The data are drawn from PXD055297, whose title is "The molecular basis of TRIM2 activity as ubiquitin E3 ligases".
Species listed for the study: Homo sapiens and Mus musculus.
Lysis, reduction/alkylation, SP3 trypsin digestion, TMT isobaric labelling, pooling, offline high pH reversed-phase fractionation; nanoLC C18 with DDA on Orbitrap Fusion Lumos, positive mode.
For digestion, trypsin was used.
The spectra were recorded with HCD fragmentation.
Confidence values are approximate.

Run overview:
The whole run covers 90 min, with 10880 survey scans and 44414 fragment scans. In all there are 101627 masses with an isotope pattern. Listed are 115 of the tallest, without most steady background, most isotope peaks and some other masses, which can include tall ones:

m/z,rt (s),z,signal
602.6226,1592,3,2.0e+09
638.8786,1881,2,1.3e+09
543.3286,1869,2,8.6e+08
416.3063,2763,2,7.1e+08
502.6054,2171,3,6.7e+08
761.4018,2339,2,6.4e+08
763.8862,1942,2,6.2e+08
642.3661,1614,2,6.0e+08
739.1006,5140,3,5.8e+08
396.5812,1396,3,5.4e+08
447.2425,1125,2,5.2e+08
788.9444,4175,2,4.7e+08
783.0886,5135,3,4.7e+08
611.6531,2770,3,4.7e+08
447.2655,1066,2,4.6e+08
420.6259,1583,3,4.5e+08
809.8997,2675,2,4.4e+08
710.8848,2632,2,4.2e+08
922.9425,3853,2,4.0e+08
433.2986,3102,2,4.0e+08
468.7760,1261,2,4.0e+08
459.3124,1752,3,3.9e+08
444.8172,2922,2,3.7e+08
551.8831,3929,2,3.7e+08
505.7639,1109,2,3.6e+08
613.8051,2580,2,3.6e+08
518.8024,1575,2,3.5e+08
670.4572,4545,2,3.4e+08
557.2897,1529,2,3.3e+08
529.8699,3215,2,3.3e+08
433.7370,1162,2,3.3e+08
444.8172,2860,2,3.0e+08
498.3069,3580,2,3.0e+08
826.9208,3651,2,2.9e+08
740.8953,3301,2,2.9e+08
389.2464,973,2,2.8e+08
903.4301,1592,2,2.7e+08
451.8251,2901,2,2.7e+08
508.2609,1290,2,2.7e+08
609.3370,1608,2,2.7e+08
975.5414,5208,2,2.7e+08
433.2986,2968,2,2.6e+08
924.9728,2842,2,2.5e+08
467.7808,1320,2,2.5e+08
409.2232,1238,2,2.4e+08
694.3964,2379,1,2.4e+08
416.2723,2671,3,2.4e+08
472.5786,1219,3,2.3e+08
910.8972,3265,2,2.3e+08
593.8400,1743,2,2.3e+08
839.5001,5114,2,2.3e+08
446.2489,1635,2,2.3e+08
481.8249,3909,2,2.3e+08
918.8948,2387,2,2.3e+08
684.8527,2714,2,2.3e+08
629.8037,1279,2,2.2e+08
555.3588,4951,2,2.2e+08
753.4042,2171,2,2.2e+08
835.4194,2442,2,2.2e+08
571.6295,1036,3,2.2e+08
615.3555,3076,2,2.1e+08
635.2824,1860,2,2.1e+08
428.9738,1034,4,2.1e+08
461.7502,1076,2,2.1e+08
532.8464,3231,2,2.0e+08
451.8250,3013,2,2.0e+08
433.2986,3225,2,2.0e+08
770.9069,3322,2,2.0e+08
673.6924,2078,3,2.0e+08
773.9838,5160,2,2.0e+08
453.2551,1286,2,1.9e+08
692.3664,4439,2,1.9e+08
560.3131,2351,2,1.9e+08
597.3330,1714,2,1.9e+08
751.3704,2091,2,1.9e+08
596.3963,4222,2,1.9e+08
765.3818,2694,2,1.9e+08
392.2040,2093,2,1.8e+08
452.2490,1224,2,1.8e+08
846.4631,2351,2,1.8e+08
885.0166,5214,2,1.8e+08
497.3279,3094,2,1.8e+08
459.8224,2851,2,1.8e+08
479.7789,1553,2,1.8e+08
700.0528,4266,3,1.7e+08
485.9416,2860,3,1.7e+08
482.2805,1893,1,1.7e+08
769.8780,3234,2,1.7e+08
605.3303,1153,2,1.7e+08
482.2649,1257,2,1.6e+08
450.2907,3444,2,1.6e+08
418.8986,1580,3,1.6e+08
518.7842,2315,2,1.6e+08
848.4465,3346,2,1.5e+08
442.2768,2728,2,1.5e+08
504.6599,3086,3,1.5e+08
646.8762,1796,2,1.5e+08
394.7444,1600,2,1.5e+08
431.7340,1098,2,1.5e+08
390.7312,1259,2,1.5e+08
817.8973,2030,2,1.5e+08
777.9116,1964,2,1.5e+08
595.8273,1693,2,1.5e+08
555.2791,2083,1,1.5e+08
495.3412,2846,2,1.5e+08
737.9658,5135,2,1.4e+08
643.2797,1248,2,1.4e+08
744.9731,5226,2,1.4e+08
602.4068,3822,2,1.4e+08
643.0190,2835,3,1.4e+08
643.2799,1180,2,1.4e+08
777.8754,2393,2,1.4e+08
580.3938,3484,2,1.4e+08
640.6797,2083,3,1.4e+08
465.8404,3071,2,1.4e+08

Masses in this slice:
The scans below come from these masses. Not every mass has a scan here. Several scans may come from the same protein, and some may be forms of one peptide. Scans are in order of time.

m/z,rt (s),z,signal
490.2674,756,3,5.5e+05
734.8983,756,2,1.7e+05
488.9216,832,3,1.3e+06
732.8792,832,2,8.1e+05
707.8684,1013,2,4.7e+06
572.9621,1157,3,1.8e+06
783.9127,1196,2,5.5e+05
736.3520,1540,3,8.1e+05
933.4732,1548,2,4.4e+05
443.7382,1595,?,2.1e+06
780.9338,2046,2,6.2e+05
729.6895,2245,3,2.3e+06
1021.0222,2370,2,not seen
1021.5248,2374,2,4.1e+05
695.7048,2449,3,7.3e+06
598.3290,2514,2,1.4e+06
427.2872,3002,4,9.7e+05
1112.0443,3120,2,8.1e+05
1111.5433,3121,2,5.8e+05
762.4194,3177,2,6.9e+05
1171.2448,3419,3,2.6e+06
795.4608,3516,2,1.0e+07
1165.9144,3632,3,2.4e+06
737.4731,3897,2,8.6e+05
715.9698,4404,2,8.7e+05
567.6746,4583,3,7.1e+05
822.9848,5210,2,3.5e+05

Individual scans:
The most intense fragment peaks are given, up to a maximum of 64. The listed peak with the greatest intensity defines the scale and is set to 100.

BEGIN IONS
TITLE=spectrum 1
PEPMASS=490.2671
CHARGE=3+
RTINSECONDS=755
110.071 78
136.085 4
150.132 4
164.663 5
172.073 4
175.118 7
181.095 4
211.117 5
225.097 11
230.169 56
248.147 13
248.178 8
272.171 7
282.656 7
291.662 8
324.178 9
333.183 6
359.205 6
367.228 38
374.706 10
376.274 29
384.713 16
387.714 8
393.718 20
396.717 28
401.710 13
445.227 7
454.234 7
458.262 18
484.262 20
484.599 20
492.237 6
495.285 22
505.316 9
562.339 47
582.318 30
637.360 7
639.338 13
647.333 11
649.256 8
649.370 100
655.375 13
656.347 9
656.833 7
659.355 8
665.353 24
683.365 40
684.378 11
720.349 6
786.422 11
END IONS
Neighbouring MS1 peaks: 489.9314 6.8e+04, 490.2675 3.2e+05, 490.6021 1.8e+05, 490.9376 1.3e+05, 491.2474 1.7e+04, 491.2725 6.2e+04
Rank 1: (tmt)-HQSTHSGEK(tmt) (99%)
Source protein: Zinc finger protein OZF (Znf146, Q8BQN6)
What each peak is: 649.370 [y4] | 110.071 [immonium H] | 230.169 [cleaved tag] | 562.339 [y3] | 683.365 [b4] | 367.228 [b1] | 582.318 [b3] | 376.274 [y1] | 665.353 [b4-H2O] | 495.285 [b2] | 484.599 [precursor-H2O³⁺ isotope] | 393.718 [y5²⁺] | 484.262 [precursor-H2O³⁺] | 384.713 [y5-H2O²⁺] | 401.710 [b5-H2O²⁺] | 248.147 [b2²⁺] | 786.422 [y5] | 225.097 [internal HS] | 505.316 [y2] | 291.662 [b3²⁺] | 454.234 [b6²⁺] | 282.656 [b3-H2O²⁺] | 445.227 [b6-H2O²⁺] | 333.183 [b4-H2O²⁺]

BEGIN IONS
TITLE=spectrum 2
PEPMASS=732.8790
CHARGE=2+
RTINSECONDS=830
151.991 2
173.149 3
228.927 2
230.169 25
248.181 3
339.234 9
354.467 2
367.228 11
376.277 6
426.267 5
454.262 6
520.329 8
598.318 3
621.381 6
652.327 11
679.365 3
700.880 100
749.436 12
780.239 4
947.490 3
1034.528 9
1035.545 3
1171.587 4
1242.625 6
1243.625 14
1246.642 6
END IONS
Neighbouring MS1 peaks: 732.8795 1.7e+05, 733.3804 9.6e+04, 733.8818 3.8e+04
Rank 1: (tmt)-HSM(ox)DQTGSK(tmt) (99%)
Source protein: Cytoskeleton-associated protein 5 (Ckap5, A2AGT5)
What each peak is: 700.880 [precursor-CH4SO²⁺] | 230.169 [cleaved tag] | 749.436 [y5] | 652.327 [b4-CH4SO] | 367.228 [b1] | 339.234 [a1] | 1034.528 [y8-CH4SO] | 520.329 [y3] | 376.277 [y1] | 454.262 [b2] | 621.381 [y4] | 426.267 [a2]

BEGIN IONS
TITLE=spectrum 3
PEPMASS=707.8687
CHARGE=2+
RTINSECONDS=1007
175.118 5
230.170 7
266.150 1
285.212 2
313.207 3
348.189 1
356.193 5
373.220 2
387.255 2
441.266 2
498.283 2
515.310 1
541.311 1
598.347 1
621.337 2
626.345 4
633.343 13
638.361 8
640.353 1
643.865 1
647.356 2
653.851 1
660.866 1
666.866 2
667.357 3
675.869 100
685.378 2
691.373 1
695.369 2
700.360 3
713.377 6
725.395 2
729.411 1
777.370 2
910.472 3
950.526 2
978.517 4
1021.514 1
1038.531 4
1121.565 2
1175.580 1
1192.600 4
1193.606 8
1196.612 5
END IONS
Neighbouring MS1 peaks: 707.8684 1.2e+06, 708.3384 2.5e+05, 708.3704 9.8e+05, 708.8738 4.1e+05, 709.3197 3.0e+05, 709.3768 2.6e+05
Rank 1: (tmt)-M(ox)QGQSPPAPTR (99%)
Source protein: Cytoskeleton-associated protein 5 (Ckap5, A2AGT5)
What each peak is: 675.869 [precursor-CH4SO²⁺] | 638.361 [y6] | 230.170 [cleaved tag] | 713.377 [b5-CH4SO] | 356.193 [y3-NH3] | 175.118 [y1] | 978.517 [b8-CH4SO] | 1038.531 [y10] | 626.345 [b4-CH4SO] | 910.472 [y9] | 621.337 [y6-NH3] | 1121.565 [b9-H2O] | 373.220 [y3] | 441.266 [b2-CH4SO] | 725.395 [y7] | 777.370 [b5] | 498.283 [b3-CH4SO] | 541.311 [y5] | 1021.514 [y10-NH3]

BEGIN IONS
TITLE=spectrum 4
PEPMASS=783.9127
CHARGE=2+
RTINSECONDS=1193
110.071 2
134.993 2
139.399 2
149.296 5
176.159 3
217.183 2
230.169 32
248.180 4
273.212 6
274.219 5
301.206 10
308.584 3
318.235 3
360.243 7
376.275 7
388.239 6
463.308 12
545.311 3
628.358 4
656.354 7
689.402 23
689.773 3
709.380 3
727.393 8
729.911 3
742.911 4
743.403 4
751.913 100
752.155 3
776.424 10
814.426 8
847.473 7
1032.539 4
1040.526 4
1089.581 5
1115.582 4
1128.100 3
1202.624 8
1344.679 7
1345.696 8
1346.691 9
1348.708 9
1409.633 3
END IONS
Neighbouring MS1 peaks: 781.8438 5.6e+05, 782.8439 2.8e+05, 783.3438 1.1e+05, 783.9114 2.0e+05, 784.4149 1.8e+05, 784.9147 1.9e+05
Rank 1: (tmt)-ASM(ox)GQASPESK(tmt) (99%)
Source protein: Plexin domain-containing protein 2 (Plxdc2, Q9DC11)
What each peak is: 751.913 [precursor-CH4SO²⁺] | 230.169 [cleaved tag] | 689.402 [y4] | 463.308 [y2] | 301.206 [b1] | 776.424 [y5] | 1202.624 [y10-CH4SO] | 727.393 [b6-CH4SO] | 814.426 [b7-CH4SO] | 847.473 [y6] | 376.275 [y1] | 360.243 [a2] | 656.354 [b5-CH4SO] | 388.239 [b2] | 273.212 [a1] | 1115.582 [y9-CH4SO] | 1032.539 [y8] | 1040.526 [b9-CH4SO]

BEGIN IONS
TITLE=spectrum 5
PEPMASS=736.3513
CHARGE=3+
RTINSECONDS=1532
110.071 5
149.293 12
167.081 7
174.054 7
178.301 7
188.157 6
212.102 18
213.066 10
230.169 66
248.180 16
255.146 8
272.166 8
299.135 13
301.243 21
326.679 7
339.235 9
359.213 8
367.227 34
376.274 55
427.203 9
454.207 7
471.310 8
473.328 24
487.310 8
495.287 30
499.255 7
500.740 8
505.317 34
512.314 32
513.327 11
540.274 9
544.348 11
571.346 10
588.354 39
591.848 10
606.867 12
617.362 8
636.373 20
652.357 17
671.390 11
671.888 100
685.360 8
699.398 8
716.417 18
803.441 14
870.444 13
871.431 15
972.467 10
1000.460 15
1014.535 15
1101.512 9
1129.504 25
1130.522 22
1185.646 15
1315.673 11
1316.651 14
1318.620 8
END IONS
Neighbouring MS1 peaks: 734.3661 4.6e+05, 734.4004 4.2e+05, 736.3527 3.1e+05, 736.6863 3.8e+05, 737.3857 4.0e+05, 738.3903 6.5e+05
Rank 1: (tmt)-HQW(kyn)GEEEPNSQM(ox)EK(tmt) (90%)
Source protein: Pre-mRNA-splicing factor SLU7 (Slu7, Q8BHJ9)
What each peak is: 230.169 [cleaved tag] | 376.274 [y1] | 588.354 [y3-CH4SO] | 505.317 [y2] | 367.227 [b1] | 495.287 [b2] | 1129.504 [b7] | 716.417 [y4-CH4SO] | 652.357 [y3] | 1014.535 [y7-CH4SO] | 871.431 [b5] | 1000.460 [b6] | 803.441 [y5-CH4SO] | 299.135 [internal PNS] | 972.467 [a6] | 1101.512 [a7] | 427.203 [b5-H2O²⁺] | 339.235 [a1] | 500.740 [b6²⁺] | 1318.620 [y9-H2O] | 685.360 [b3] | 487.310 [y2-H2O] | 326.679 [y3²⁺] | 110.071 [immonium H]

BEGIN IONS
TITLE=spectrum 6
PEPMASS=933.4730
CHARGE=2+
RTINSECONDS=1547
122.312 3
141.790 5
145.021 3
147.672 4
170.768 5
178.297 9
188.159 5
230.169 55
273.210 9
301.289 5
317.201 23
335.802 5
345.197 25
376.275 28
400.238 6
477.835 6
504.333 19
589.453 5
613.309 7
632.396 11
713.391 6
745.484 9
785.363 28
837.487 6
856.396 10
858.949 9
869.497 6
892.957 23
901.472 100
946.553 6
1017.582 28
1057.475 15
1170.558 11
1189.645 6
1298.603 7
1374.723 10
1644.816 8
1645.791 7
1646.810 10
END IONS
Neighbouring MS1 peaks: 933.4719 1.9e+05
Rank 1: (tmt)-DM(ox)GQGDASNLQQK(tmt) (99%)
Source protein: Large neutral amino acids transporter small subunit 1 (Slc7a5, Q9Z127)
What each peak is: 901.472 [precursor-CH4SO²⁺] | 230.169 [cleaved tag] | 376.275 [y1] | 1017.582 [y7] | 785.363 [b6-CH4SO] | 345.197 [b1] | 317.201 [a1] | 504.333 [y2] | 1057.475 [b9-CH4SO] | 1170.558 [b10-CH4SO] | 632.396 [y3] | 856.396 [b7-CH4SO] | 1374.723 [y11] | 745.484 [y4] | 946.553 [y6] | 1189.645 [y9]

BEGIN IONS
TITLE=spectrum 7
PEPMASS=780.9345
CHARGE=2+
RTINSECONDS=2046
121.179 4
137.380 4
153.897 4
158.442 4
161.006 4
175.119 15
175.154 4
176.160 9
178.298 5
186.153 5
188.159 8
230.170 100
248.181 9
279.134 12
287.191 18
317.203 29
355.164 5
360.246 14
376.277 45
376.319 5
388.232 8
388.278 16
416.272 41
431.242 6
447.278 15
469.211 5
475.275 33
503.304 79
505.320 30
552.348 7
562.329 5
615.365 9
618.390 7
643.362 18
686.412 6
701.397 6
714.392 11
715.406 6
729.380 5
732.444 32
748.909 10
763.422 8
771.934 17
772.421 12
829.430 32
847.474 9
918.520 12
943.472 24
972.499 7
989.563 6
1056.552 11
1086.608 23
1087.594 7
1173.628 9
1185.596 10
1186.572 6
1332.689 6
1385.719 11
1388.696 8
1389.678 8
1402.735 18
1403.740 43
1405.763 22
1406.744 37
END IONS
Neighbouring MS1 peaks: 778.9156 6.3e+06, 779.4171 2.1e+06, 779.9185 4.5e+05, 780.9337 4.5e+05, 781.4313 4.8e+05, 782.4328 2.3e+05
Rank 1: (tmt)-GTSPAADNIEK(tmt) (99%)
Source protein: OCIA domain-containing protein 1 (Ociad1, Q9CRD0)
What each peak is: 230.170 [cleaved tag] | 376.277 [y1] | 475.275 [b3] | 829.430 [b7] | 732.444 [y4] | 505.320 [y2] | 943.472 [b8] | 1086.608 [y8] | 643.362 [b5] | 287.191 [b1] | 771.934 [precursor-H2O²⁺] | 447.278 [a3] | 360.246 [a2] | 918.520 [y6] | 772.421 [precursor-NH3²⁺] | 1056.552 [b9] | 714.392 [b6] | 1185.596 [b10] | 847.474 [y5] | 1173.628 [y9] | 615.365 [a5] | 388.232 [b2] | 715.406 [y4-NH3] | 989.563 [y7] | 355.164 [internal PAAD]

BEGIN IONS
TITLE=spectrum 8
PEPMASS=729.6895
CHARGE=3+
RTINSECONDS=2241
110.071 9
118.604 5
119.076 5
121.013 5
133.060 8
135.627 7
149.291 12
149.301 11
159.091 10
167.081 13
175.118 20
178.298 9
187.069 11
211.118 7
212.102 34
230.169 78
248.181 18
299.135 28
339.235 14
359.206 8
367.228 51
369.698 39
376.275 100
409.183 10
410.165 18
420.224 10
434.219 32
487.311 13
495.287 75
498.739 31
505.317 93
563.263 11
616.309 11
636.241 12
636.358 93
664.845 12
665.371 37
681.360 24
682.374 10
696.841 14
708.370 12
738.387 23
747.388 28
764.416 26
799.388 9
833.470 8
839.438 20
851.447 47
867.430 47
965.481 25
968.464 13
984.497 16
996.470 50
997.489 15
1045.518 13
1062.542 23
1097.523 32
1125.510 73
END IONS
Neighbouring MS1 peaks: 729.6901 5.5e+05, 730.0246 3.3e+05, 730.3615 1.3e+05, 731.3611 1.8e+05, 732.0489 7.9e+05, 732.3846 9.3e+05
Relative to scan 5, this peptide measures about 19.99 Da lighter. Shared peaks include that scan's b1, b2, y1 and y2.
Rank 1: (tmt)-HQWGEEEPNSQMEK(tmt) (99%)
Source protein: Pre-mRNA-splicing factor SLU7 (Slu7, Q8BHJ9)
What each peak is: 376.275 [y1] | 505.317 [y2] | 636.358 [y3] | 230.169 [cleaved tag] | 495.287 [b2] | 1125.510 [b7] | 367.228 [b1] | 996.470 [b6] | 851.447 [y5] | 867.430 [b5] | 369.698 [b4²⁺] | 212.102 [internal PN] | 434.219 [b5²⁺] | 1097.523 [a7] | 498.739 [b6²⁺] | 299.135 [internal PNS] | 747.388 [y4-NH3] | 764.416 [y4] | 965.481 [y6] | 681.360 [b3] | 1062.542 [y7] | 738.387 [b4] | 839.438 [a5] | 339.235 [a1] | 487.311 [y2-H2O] | 1045.518 [y7-NH3] | 563.263 [b7²⁺] | 159.091 [immonium W] | 110.071 [immonium H]

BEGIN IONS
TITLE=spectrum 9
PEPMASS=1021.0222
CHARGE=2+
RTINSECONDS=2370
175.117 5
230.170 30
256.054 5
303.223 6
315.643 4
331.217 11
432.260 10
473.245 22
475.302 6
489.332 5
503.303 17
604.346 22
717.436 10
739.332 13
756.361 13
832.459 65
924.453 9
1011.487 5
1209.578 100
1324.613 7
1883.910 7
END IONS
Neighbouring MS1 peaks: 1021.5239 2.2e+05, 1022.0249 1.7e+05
Rank 1: (tmt)-TTATLDPTSPAPGEGPSGR (99%)
Source protein: TCF3 fusion partner homolog (Tfpt, Q3U1J1)
What each peak is: 1209.578 [y13] | 832.459 [b6] | 230.170 [cleaved tag] | 473.245 [y5] | 604.346 [b4] | 503.303 [b3] | 756.361 [y8] | 739.332 [y8-NH3] | 331.217 [b1] | 717.436 [b5] | 432.260 [b2] | 924.453 [y10] | 1324.613 [y14] | 303.223 [a1] | 475.302 [a3] | 1011.487 [y11] | 175.117 [y1]

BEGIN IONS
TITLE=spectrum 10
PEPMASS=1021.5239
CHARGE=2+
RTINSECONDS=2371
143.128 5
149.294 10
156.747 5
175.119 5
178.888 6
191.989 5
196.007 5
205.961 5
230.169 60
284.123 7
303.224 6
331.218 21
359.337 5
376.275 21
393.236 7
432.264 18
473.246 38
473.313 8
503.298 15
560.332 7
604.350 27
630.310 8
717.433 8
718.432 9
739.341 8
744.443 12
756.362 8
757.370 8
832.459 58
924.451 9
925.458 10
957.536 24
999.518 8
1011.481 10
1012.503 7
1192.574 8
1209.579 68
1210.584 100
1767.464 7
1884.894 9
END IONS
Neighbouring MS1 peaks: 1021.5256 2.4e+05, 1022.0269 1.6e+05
Rank 1: (tmt)-TTATLDPTSPAPGEGPSGR via the M+1 peak (99%)
Source protein: TCF3 fusion partner homolog (Tfpt, Q3U1J1)
What each peak is: 1210.584 [y13 isotope] | 1209.579 [y13] | 230.169 [cleaved tag] | 832.459 [b6] | 473.246 [y5] | 604.350 [b4] | 331.218 [b1] | 432.264 [b2] | 503.298 [b3] | 1011.481 [y11] | 925.458 [y10 isotope] | 924.451 [y10] | 718.432 [b5 isotope] | 757.370 [y8 isotope] | 739.341 [y8-NH3] | 756.362 [y8] | 717.433 [b5] | 1012.503 [precursor-NH3²⁺] | 284.123 [internal PGE] | 303.224 [a1] | 175.119 [y1]

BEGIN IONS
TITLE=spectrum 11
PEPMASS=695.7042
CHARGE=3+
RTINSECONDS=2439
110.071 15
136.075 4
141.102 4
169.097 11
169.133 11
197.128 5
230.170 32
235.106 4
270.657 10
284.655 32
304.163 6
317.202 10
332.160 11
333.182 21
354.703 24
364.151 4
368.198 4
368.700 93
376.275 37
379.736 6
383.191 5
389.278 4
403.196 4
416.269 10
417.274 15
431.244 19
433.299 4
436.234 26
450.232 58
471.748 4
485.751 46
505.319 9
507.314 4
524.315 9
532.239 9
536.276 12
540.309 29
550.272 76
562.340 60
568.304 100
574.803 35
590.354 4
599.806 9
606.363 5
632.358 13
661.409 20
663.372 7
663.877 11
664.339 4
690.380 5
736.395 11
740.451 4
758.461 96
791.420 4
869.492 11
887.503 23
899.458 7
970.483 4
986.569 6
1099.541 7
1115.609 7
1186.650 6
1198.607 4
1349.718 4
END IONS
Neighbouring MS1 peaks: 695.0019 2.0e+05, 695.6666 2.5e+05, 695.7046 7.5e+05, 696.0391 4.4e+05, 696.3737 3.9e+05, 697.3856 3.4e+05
Rank 1: (tmt)-GSGHPAYAEVEPVGEK(tmt) (99%)
Source protein: Plexin domain-containing protein 2 (Plxdc2, Q9DC11)
What each peak is: 568.304 [b4] | 758.461 [y5] | 368.700 [b6²⁺] | 550.272 [b9²⁺] | 562.340 [y3] | 450.232 [b7²⁺] | 485.751 [b8²⁺] | 376.275 [y1] | 230.170 [cleaved tag] | 284.655 [b4²⁺] | 540.309 [a4] | 887.503 [y6] | 333.182 [b5²⁺] | 661.409 [y4] | 431.244 [b3] | 110.071 [immonium H] | 869.492 [y6-H2O] | 169.133 [internal PV-CO] | 736.395 [b6] | 169.097 [internal PA] | 332.160 [internal PAY] | 505.319 [y2] | 532.239 [internal PAYAE] | 599.806 [b10²⁺] | 899.458 [b7] | 1099.541 [b9] | 1115.609 [y8] | 986.569 [y7] | 379.736 [y5²⁺] | 1186.650 [y9] | 197.128 [internal PV] | 383.191 [internal EPVG] | 740.451 [y5-H2O] | 364.151 [internal YAE] | 141.102 [internal PA-CO] | 235.106 [internal AY] | 136.075 [immonium Y] | 403.196 [internal PAYA] | 1349.718 [y10] | 1198.607 [b10]

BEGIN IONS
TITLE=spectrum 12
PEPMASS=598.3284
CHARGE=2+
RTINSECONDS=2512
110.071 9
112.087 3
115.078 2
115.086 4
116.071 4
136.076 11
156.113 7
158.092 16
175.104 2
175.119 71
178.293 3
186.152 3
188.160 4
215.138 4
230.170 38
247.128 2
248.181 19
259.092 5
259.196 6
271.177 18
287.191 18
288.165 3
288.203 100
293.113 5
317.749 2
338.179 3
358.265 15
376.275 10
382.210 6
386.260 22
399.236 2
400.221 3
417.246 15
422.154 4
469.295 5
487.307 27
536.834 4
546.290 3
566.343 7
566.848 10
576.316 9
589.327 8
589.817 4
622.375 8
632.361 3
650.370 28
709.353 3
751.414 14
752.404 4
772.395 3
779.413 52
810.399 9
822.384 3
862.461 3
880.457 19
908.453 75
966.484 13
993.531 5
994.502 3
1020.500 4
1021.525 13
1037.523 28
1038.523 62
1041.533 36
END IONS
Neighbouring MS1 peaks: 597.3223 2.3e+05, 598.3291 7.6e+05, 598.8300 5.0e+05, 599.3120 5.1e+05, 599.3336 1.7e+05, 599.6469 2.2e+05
Rank 1: (tmt)-GVTYEELR (99%)
Source protein: OCIA domain-containing protein 1 (Ociad1, Q9CRD0)
What each peak is: 288.203 [y2] | 908.453 [b6] | 175.119 [y1] | 779.413 [b5] | 230.170 [cleaved tag] | 650.370 [b4] | 487.307 [b3] | 386.260 [b2] | 880.457 [a6] | 271.177 [y2-NH3] | 287.191 [b1] | 158.092 [y1-NH3] | 358.265 [a2] | 417.246 [y3] | 751.414 [a5] | 136.076 [immonium Y] | 810.399 [y6] | 622.375 [a4] | 589.327 [precursor-H2O²⁺] | 259.196 [a1] | 293.113 [internal YE] | 259.092 [internal EE] | 469.295 [b3-H2O] | 589.817 [precursor-NH3²⁺] | 422.154 [internal YEE] | 400.221 [y3-NH3] | 632.361 [b4-H2O] | 709.353 [y5] | 546.290 [y4] | 112.087 [immonium R-NH3] | 399.236 [y3-H2O]

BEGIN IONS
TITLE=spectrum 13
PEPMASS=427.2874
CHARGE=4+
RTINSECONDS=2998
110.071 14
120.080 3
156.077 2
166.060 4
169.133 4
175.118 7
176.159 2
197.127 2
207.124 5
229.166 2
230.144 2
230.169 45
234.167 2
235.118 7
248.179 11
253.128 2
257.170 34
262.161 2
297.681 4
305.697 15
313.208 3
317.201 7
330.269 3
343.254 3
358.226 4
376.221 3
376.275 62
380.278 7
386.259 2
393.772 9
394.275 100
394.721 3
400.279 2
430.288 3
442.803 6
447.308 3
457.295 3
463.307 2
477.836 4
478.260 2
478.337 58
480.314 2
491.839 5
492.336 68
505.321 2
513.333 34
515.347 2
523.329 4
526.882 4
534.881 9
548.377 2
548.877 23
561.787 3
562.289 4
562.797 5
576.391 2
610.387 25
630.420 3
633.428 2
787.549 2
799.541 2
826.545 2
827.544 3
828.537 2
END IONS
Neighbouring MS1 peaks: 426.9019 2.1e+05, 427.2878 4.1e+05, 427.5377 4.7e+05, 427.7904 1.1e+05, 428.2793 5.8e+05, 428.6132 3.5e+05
Rank 1: (tmt)-SLK(tmt)PVLPHK(tmt) (99%)
Source protein: DNA ligase 3 (Lig3, P97386)
What each peak is: 394.275 [b3²⁺] | 492.336 [b5²⁺] | 376.275 [y1] | 230.169 [cleaved tag] | 257.170 [y2²⁺] | 513.333 [y2] | 610.387 [y3] | 548.877 [b6²⁺] | 305.697 [y3²⁺] | 110.071 [immonium H] | 235.118 [internal PH] | 317.201 [b1] | 442.803 [b4²⁺] | 207.124 [internal PH-CO] | 169.133 [internal PV-CO] | 630.420 [y7-NH3²⁺] | 430.288 [b2] | 197.127 [internal PV] | 787.549 [b3]

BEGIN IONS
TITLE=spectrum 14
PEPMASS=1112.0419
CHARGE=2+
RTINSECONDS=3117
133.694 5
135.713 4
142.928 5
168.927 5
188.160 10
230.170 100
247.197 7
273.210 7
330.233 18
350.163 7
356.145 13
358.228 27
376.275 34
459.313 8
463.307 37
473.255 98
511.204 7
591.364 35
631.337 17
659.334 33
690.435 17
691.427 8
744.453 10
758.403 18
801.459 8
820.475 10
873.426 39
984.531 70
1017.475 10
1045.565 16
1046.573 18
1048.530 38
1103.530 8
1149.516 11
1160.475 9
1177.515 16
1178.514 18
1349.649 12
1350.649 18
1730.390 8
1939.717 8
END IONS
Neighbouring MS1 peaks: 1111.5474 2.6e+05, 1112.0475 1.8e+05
Rank 1: (tmt)-QDWVDSGC(cam)PEEVQSK(tmt) via the M+1 peak (99%)
Source protein: Plexin domain-containing protein 2 (Plxdc2, Q9DC11)
What each peak is: 230.170 [cleaved tag] | 473.255 [b2] | 873.426 [b5] | 463.307 [y2] | 591.364 [y3] | 376.275 [y1] | 659.334 [b3] | 358.228 [b1] | 1178.514 [b8 isotope] | 330.233 [a1] | 1046.573 [y7 isotope] | 758.403 [b4] | 1350.649 [y10 isotope] | 690.435 [y4] | 631.337 [a3] | 1045.565 [y7] | 1177.515 [b8] | 356.145 [internal PEE] | 1349.649 [y10] | 1149.516 [a8] | 1017.475 [b7] | 1160.475 [b8-NH3] | 801.459 [y5-H2O]

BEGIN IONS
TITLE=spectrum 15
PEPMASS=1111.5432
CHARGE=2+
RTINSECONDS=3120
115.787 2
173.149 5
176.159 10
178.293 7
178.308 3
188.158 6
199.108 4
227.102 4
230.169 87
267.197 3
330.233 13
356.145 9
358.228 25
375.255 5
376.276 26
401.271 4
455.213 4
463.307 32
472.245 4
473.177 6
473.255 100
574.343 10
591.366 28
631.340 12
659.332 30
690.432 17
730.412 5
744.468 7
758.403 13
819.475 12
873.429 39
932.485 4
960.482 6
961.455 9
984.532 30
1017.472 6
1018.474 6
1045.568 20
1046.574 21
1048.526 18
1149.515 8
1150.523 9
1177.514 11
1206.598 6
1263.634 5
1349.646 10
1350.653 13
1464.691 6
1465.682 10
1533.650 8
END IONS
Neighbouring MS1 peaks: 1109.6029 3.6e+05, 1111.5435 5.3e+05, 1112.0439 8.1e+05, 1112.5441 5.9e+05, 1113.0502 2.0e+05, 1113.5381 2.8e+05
Rank 1: (tmt)-QDWVDSGC(cam)PEEVQSK(tmt) (99%)
Source protein: Plexin domain-containing protein 2 (Plxdc2, Q9DC11)
What each peak is: 473.255 [b2] | 230.169 [cleaved tag] | 873.429 [b5] | 463.307 [y2] | 659.332 [b3] | 591.366 [y3] | 376.276 [y1] | 358.228 [b1] | 1046.574 [y7 isotope] | 1045.568 [y7] | 690.432 [y4] | 1350.653 [y10 isotope] | 758.403 [b4] | 330.233 [a1] | 819.475 [y5] | 631.340 [a3] | 1177.514 [b8] | 574.343 [y3-NH3] | 1465.682 [y11 isotope] | 1349.646 [y10] | 1150.523 [a8 isotope] | 356.145 [internal PEE] | 1149.515 [a8] | 1464.691 [y11] | 730.412 [a4] | 455.213 [internal PEEV] | 199.108 [internal PE-CO] | 227.102 [internal PE]

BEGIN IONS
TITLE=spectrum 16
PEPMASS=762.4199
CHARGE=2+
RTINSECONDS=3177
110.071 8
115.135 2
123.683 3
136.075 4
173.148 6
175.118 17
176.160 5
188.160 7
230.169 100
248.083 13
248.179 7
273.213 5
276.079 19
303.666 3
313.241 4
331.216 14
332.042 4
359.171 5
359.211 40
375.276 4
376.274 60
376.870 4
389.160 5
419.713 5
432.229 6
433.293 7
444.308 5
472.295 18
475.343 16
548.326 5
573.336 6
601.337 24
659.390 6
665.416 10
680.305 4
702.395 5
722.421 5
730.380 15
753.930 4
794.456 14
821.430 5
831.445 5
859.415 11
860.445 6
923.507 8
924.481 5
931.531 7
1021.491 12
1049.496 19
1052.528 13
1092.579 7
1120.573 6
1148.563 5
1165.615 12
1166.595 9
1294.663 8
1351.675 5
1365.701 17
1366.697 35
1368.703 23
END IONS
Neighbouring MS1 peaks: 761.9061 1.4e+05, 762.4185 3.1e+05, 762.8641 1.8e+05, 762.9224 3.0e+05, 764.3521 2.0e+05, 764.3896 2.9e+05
Rank 1: (tmt)-ELEEEW(kyn)VK(tmt) (90%)
Source protein: Cytoskeleton-associated protein 5 (Ckap5, A2AGT5)
What each peak is: 230.169 [cleaved tag] | 376.274 [y1] | 359.211 [b1] | 601.337 [b3] | 1049.496 [b6] | 472.295 [b2] | 475.343 [y2] | 730.380 [b4] | 794.456 [y4] | 331.216 [a1] | 1165.615 [y7] | 859.415 [b5] | 665.416 [y3] | 923.507 [y5] | 1120.573 [a7] | 573.336 [a3] | 1148.563 [b7]

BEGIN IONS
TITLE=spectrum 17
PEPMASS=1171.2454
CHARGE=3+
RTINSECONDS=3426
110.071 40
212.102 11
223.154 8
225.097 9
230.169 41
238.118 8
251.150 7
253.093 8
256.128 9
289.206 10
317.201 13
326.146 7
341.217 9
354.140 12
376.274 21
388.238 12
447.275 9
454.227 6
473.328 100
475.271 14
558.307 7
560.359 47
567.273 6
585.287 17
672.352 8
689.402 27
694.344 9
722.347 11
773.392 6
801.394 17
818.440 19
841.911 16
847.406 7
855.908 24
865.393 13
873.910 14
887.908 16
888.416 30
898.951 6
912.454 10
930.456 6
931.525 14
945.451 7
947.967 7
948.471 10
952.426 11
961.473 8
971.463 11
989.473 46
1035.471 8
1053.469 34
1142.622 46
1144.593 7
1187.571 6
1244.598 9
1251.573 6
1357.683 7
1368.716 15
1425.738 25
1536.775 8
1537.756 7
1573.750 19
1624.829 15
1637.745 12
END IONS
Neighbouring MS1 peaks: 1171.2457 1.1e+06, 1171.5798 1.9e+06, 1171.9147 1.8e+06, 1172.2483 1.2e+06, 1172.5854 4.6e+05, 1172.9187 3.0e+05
Rank 1: (tmt)-SASM(ox)NESTPTGITDHIAQGPEPNLEESPK(tmt) (99%)
Source protein: OCIA domain-containing protein 1 (Ociad1, Q9CRD0)
What each peak is: 473.328 [y2] | 560.359 [y3] | 1142.622 [y8] | 989.473 [b8-CH4SO] | 230.169 [cleaved tag] | 110.071 [immonium H] | 1053.469 [b8] | 888.416 [b15²⁺ isotope] | 689.402 [y4] | 1425.738 [y11] | 376.274 [y1] | 818.440 [y5] | 1573.750 [b14-CH4SO] | 585.287 [internal PTGITD] | 801.394 [b6-CH4SO] | 887.908 [b15²⁺] | 1624.829 [y13] | 1368.716 [y10] | 475.271 [b3] | 931.525 [y6] | 317.201 [b1] | 865.393 [b6] | 1637.745 [b14] | 388.238 [b2] | 354.140 [internal TDH] | 212.102 [internal PN] | 952.426 [b7] | 971.463 [b17-NH3²⁺] | 289.206 [a1] | 225.097 [internal DH-CO] | 256.128 [internal PTG] | 1244.598 [b11-CH4SO] | 447.275 [a3] | 672.352 [b5-CH4SO] | 238.118 [internal PTG-H2O] | 253.093 [internal DH] | 223.154 [internal HI-CO] | 1536.775 [y12-NH3] | 558.307 [b4-CH4SO] | 1357.683 [b12-CH4SO] | 251.150 [internal HI] | 1251.573 [b10] | 454.227 [internal EPNL] | 1187.571 [b10-CH4SO]

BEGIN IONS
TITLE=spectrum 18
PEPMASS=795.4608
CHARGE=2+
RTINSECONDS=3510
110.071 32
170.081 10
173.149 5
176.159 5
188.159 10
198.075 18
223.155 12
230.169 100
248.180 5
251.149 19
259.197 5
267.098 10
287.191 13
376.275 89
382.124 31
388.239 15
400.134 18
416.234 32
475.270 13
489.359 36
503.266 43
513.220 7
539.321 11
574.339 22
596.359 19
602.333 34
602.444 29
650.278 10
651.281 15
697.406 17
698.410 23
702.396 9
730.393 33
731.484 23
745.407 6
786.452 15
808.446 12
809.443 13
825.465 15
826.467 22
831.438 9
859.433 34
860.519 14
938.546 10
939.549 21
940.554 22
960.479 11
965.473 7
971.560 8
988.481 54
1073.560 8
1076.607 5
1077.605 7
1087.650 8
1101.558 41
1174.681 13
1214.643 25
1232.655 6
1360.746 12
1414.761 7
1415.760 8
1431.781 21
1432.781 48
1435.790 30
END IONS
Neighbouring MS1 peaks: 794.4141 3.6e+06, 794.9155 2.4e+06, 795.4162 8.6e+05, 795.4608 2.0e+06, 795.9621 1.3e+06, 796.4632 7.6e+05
Rank 1: (tmt)-GESVQEELLK(tmt) (99%)
Source protein: Cytoskeleton-associated protein 5 (Ckap5, A2AGT5)
What each peak is: 230.169 [cleaved tag] | 376.275 [y1] | 988.481 [b7] | 503.266 [b3] | 1101.558 [b8] | 489.359 [y2] | 859.433 [b6] | 602.333 [b4] | 730.393 [b5] | 416.234 [b2] | 602.444 [y3] | 1214.643 [b9] | 731.484 [y4] | 574.339 [a4] | 388.239 [a2] | 786.452 [precursor-H2O²⁺] | 860.519 [y5] | 1174.681 [y8] | 475.270 [a3] | 287.191 [b1] | 960.479 [a7] | 831.438 [a6] | 702.396 [a5] | 971.560 [y6-NH3] | 1073.560 [a8] | 1087.650 [y7] | 259.197 [a1]

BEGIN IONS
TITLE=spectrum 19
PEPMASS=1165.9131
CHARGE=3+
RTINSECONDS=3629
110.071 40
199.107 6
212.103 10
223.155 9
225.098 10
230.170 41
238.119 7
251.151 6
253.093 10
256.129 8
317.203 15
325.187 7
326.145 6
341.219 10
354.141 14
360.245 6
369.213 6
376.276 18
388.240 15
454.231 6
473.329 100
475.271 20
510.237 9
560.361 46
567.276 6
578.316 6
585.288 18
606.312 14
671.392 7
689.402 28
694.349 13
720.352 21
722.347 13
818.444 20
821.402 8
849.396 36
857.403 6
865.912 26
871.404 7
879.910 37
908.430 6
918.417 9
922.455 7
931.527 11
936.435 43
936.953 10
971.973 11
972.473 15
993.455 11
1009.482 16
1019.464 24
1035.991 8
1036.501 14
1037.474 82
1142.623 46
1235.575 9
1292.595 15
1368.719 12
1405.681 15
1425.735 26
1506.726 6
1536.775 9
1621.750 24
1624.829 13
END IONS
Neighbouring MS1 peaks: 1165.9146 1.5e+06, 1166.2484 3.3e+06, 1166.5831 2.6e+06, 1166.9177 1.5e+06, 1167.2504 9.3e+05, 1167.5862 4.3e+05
Against scan 17, this peptide measures about 16.00 Da lighter. The peaks in common include scan 17's y3, y4, y5, y6, y8, y10, y11 and y13. Moved by the same mass: that scan's b6 to 849.396, b7 to 936.435, b8 to 1037.474, b10 to 1235.575, b14 to 1621.750.
Rank 1: (tmt)-SASMNESTPTGITDHIAQGPEPNLEESPK(tmt) (99%)
Source protein: OCIA domain-containing protein 1 (Ociad1, Q9CRD0)
What each peak is: 473.329 [y2] | 1037.474 [b8] | 1142.623 [y8] | 560.361 [y3] | 936.435 [b7] | 230.170 [cleaved tag] | 110.071 [immonium H] | 879.910 [b15²⁺] | 849.396 [b6] | 689.402 [y4] | 1425.735 [y11] | 1621.750 [b14] | 1019.464 [b8-H2O] | 720.352 [b5] | 818.444 [y5] | 475.271 [b3] | 376.276 [y1] | 585.288 [internal PTGITD] | 1009.482 [a8] | 317.203 [b1] | 388.240 [b2] | 972.473 [b17²⁺ isotope] | 1292.595 [b11] | 1405.681 [b12] | 354.141 [internal TDH] | 1036.501 [b18²⁺ isotope] | 606.312 [b4] | 1624.829 [y13] | 1368.719 [y10] | 971.973 [b17²⁺] | 931.527 [y6] | 212.103 [internal PN] | 225.098 [internal DH-CO] | 253.093 [internal DH] | 918.417 [b7-H2O] | 1235.575 [b10] | 1536.775 [y12-NH3] | 223.155 [internal HI-CO] | 821.402 [a6] | 1035.991 [b18²⁺] | 256.129 [internal PTG] | 325.187 [internal PNL] | 238.119 [internal PTG-H2O] | 871.404 [b15-NH3²⁺] | 671.392 [y4-H2O] | 1506.726 [b13] | 251.151 [internal HI] | 369.213 [internal PTGI] | 908.430 [a7] | 360.245 [a2] | 578.316 [a4] | 454.231 [internal EPNL] | 199.107 [internal TP]

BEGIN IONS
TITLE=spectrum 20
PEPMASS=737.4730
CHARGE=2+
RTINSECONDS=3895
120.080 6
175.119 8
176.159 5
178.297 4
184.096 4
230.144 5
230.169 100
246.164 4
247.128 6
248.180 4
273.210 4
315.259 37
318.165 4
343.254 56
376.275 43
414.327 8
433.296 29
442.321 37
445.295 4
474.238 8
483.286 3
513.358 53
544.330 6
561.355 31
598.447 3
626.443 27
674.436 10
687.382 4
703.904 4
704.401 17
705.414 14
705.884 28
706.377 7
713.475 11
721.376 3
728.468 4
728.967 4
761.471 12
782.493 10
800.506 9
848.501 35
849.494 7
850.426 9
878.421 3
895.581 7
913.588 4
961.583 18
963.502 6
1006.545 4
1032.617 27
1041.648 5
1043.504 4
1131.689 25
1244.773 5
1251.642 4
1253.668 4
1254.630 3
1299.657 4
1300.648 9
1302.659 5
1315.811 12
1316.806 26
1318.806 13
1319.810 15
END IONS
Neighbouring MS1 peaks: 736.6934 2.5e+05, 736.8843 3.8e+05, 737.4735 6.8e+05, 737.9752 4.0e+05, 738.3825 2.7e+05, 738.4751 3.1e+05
Rank 1: (tmt)-IVAISSIQGK(tmt) (99%)
Source protein: Dehydrogenase/reductase SDR family member 7B (Dhrs7b, Q99J47)
What each peak is: 230.169 [cleaved tag] | 343.254 [b1] | 513.358 [b3] | 376.275 [y1] | 442.321 [b2] | 315.259 [a1] | 848.501 [y6] | 561.355 [y3] | 433.296 [y2] | 1032.617 [y8] | 626.443 [b4] | 1131.689 [y9] | 961.583 [y7] | 761.471 [y5] | 713.475 [b5] | 674.436 [y4] | 782.493 [b6-H2O] | 800.506 [b6] | 414.327 [a2] | 895.581 [b7-H2O] | 544.330 [y3-NH3] | 1041.648 [b8] | 728.967 [precursor-H2O²⁺ isotope] | 913.588 [b7] | 728.468 [precursor-H2O²⁺] | 598.447 [a4]

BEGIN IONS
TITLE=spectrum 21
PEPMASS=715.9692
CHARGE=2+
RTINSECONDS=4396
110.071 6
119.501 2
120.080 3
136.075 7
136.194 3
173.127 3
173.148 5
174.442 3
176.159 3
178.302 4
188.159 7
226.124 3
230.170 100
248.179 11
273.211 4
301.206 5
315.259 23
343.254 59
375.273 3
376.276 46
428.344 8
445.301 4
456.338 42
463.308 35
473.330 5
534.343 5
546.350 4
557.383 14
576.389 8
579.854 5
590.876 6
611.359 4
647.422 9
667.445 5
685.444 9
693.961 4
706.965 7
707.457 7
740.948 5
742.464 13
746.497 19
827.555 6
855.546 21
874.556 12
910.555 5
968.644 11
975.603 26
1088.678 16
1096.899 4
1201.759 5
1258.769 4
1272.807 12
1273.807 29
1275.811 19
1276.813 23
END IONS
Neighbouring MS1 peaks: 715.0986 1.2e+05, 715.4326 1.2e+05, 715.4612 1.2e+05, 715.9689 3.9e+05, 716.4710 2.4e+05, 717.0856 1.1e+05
Rank 1: (tmt)-LITQGLISK(tmt) (99%)
Source protein: OCIA domain-containing protein 1 (Ociad1, Q9CRD0)
What each peak is: 230.170 [cleaved tag] | 343.254 [b1] | 376.276 [y1] | 456.338 [b2] | 463.308 [y2] | 975.603 [y7] | 315.259 [a1] | 855.546 [b6] | 746.497 [y5] | 1088.678 [y8] | 557.383 [b3] | 742.464 [b5] | 874.556 [y6] | 685.444 [b4] | 428.344 [a2] | 576.389 [y3] | 706.965 [precursor-H2O²⁺] | 707.457 [precursor-NH3²⁺] | 827.555 [a6] | 445.301 [y2-H2O]

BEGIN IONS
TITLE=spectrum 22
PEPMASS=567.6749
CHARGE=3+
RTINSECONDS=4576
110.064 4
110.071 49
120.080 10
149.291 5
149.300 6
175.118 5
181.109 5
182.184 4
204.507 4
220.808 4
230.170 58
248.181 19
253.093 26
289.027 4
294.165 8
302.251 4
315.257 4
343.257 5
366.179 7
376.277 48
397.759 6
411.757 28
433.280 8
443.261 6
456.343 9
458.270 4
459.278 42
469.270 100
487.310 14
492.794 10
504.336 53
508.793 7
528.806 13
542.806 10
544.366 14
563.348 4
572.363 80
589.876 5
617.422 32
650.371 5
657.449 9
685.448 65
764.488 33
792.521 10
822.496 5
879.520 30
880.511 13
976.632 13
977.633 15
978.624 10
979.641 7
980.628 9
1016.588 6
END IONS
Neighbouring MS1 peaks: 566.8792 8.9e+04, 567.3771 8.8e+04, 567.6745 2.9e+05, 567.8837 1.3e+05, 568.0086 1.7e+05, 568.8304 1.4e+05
Rank 1: (tmt)-TQIIHDFLQK(tmt) (99%)
Source protein: DNA ligase 3 (Lig3, P97386)
What each peak is: 469.270 [b6²⁺] | 572.363 [b3] | 685.448 [b4] | 230.170 [cleaved tag] | 504.336 [y2] | 110.071 [immonium H] | 376.277 [y1] | 459.278 [b2] | 764.488 [y4] | 617.422 [y3] | 879.520 [y5] | 411.757 [b5²⁺] | 253.093 [internal HD] | 544.366 [a3] | 487.310 [y2-NH3] | 542.806 [b7²⁺] | 120.080 [immonium F] | 657.449 [a4] | 508.793 [y6²⁺] | 366.179 [internal IHD]

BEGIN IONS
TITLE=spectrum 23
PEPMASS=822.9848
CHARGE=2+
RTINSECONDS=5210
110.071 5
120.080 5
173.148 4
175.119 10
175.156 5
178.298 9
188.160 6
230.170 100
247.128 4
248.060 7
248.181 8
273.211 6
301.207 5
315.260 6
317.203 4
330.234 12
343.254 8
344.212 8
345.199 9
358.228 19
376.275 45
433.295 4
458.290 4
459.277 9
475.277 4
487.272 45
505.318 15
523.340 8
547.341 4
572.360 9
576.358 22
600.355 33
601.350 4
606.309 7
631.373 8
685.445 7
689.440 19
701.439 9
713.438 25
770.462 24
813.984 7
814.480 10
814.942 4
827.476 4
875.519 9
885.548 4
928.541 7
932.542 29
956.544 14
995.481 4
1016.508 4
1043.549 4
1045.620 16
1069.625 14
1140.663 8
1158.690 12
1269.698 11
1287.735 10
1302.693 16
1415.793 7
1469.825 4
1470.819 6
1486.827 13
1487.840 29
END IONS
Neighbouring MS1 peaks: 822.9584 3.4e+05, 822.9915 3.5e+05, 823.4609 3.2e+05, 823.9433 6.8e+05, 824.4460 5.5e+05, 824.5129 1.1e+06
Rank 1: (tmt)-QELLGWLAEK(tmt) (90%)
Source protein: Cytoskeleton-associated protein 5 (Ckap5, A2AGT5)
What each peak is: 230.170 [cleaved tag] | 487.272 [b2] | 376.275 [y1] | 600.355 [b3] | 932.542 [y6] | 713.438 [b4] | 770.462 [b5] | 576.358 [y3] | 689.440 [y4] | 358.228 [b1] | 1045.620 [y7] | 505.318 [y2] | 956.544 [b6] | 1069.625 [b7] | 330.234 [a1] | 1269.698 [b9] | 814.480 [precursor-NH3²⁺] | 459.277 [a2] | 572.360 [a3] | 875.519 [y5] | 1140.663 [b8] | 813.984 [precursor-H2O²⁺] | 928.541 [a6] | 685.445 [a4]

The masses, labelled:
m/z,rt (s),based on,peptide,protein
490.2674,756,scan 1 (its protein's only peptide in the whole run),(tmt)-HQSTHSGEK(tmt),Znf146 (rests on one peptide)
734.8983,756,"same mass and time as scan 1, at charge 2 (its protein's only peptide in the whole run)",(tmt)-HQSTHSGEK(tmt),Znf146 (rests on one peptide)
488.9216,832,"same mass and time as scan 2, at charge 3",(tmt)-HSM(ox)DQTGSK(tmt),Ckap5
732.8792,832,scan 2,(tmt)-HSM(ox)DQTGSK(tmt),Ckap5
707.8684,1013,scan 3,(tmt)-M(ox)QGQSPPAPTR,Ckap5
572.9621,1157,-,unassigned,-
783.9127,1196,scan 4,(tmt)-ASM(ox)GQASPESK(tmt),Plxdc2
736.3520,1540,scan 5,(tmt)-HQW(kyn)GEEEPNSQM(ox)EK(tmt),Slu7
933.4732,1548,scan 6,(tmt)-DM(ox)GQGDASNLQQK(tmt),Slc7a5
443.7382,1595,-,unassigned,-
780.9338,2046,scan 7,(tmt)-GTSPAADNIEK(tmt),Ociad1
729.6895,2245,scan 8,(tmt)-HQWGEEEPNSQMEK(tmt),Slu7
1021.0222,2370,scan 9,(tmt)-TTATLDPTSPAPGEGPSGR,Tfpt
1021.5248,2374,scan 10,(tmt)-TTATLDPTSPAPGEGPSGR via the M+1 peak,Tfpt
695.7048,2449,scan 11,(tmt)-GSGHPAYAEVEPVGEK(tmt),Plxdc2
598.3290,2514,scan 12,(tmt)-GVTYEELR,Ociad1
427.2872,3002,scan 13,(tmt)-SLK(tmt)PVLPHK(tmt),Lig3
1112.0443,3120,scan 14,(tmt)-QDWVDSGC(cam)PEEVQSK(tmt) via the M+1 peak,Plxdc2
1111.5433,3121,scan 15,(tmt)-QDWVDSGC(cam)PEEVQSK(tmt),Plxdc2
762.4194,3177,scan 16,(tmt)-ELEEEW(kyn)VK(tmt),Ckap5
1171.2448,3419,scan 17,(tmt)-SASM(ox)NESTPTGITDHIAQGPEPNLEESPK(tmt),Ociad1
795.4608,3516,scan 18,(tmt)-GESVQEELLK(tmt),Ckap5
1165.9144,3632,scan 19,(tmt)-SASMNESTPTGITDHIAQGPEPNLEESPK(tmt),Ociad1
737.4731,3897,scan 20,(tmt)-IVAISSIQGK(tmt),Dhrs7b
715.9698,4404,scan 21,(tmt)-LITQGLISK(tmt),Ociad1
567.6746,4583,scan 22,(tmt)-TQIIHDFLQK(tmt),Lig3
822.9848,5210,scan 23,(tmt)-QELLGWLAEK(tmt),Ckap5

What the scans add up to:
- Scans 2, 3, 16, 18 and 23: 5 peptides of Cytoskeleton-associated protein 5 (Ckap5, A2AGT5). These scans cover residues 122-131, 213-220, 812-822, 996-1005 and 1800-1808 of its 2032 residues.
- Scans 4, 11, 14 and 15: 3 peptides of Plexin domain-containing protein 2 (Plxdc2, Q9DC11). These scans cover residues 80-90, 364-378 and 506-521 of its 530 residues.
- Scans 7, 12, 17, 19 and 21: 4 peptides of OCIA domain-containing protein 1 (Ociad1, Q9CRD0). These scans cover residues 56-64, 145-155, 167-195 and 198-205 of its 247 residues.
- Scans 13 and 22: 2 peptides of DNA ligase 3 (Lig3, P97386). These scans cover residues 285-294 and 534-542 of its 1015 residues.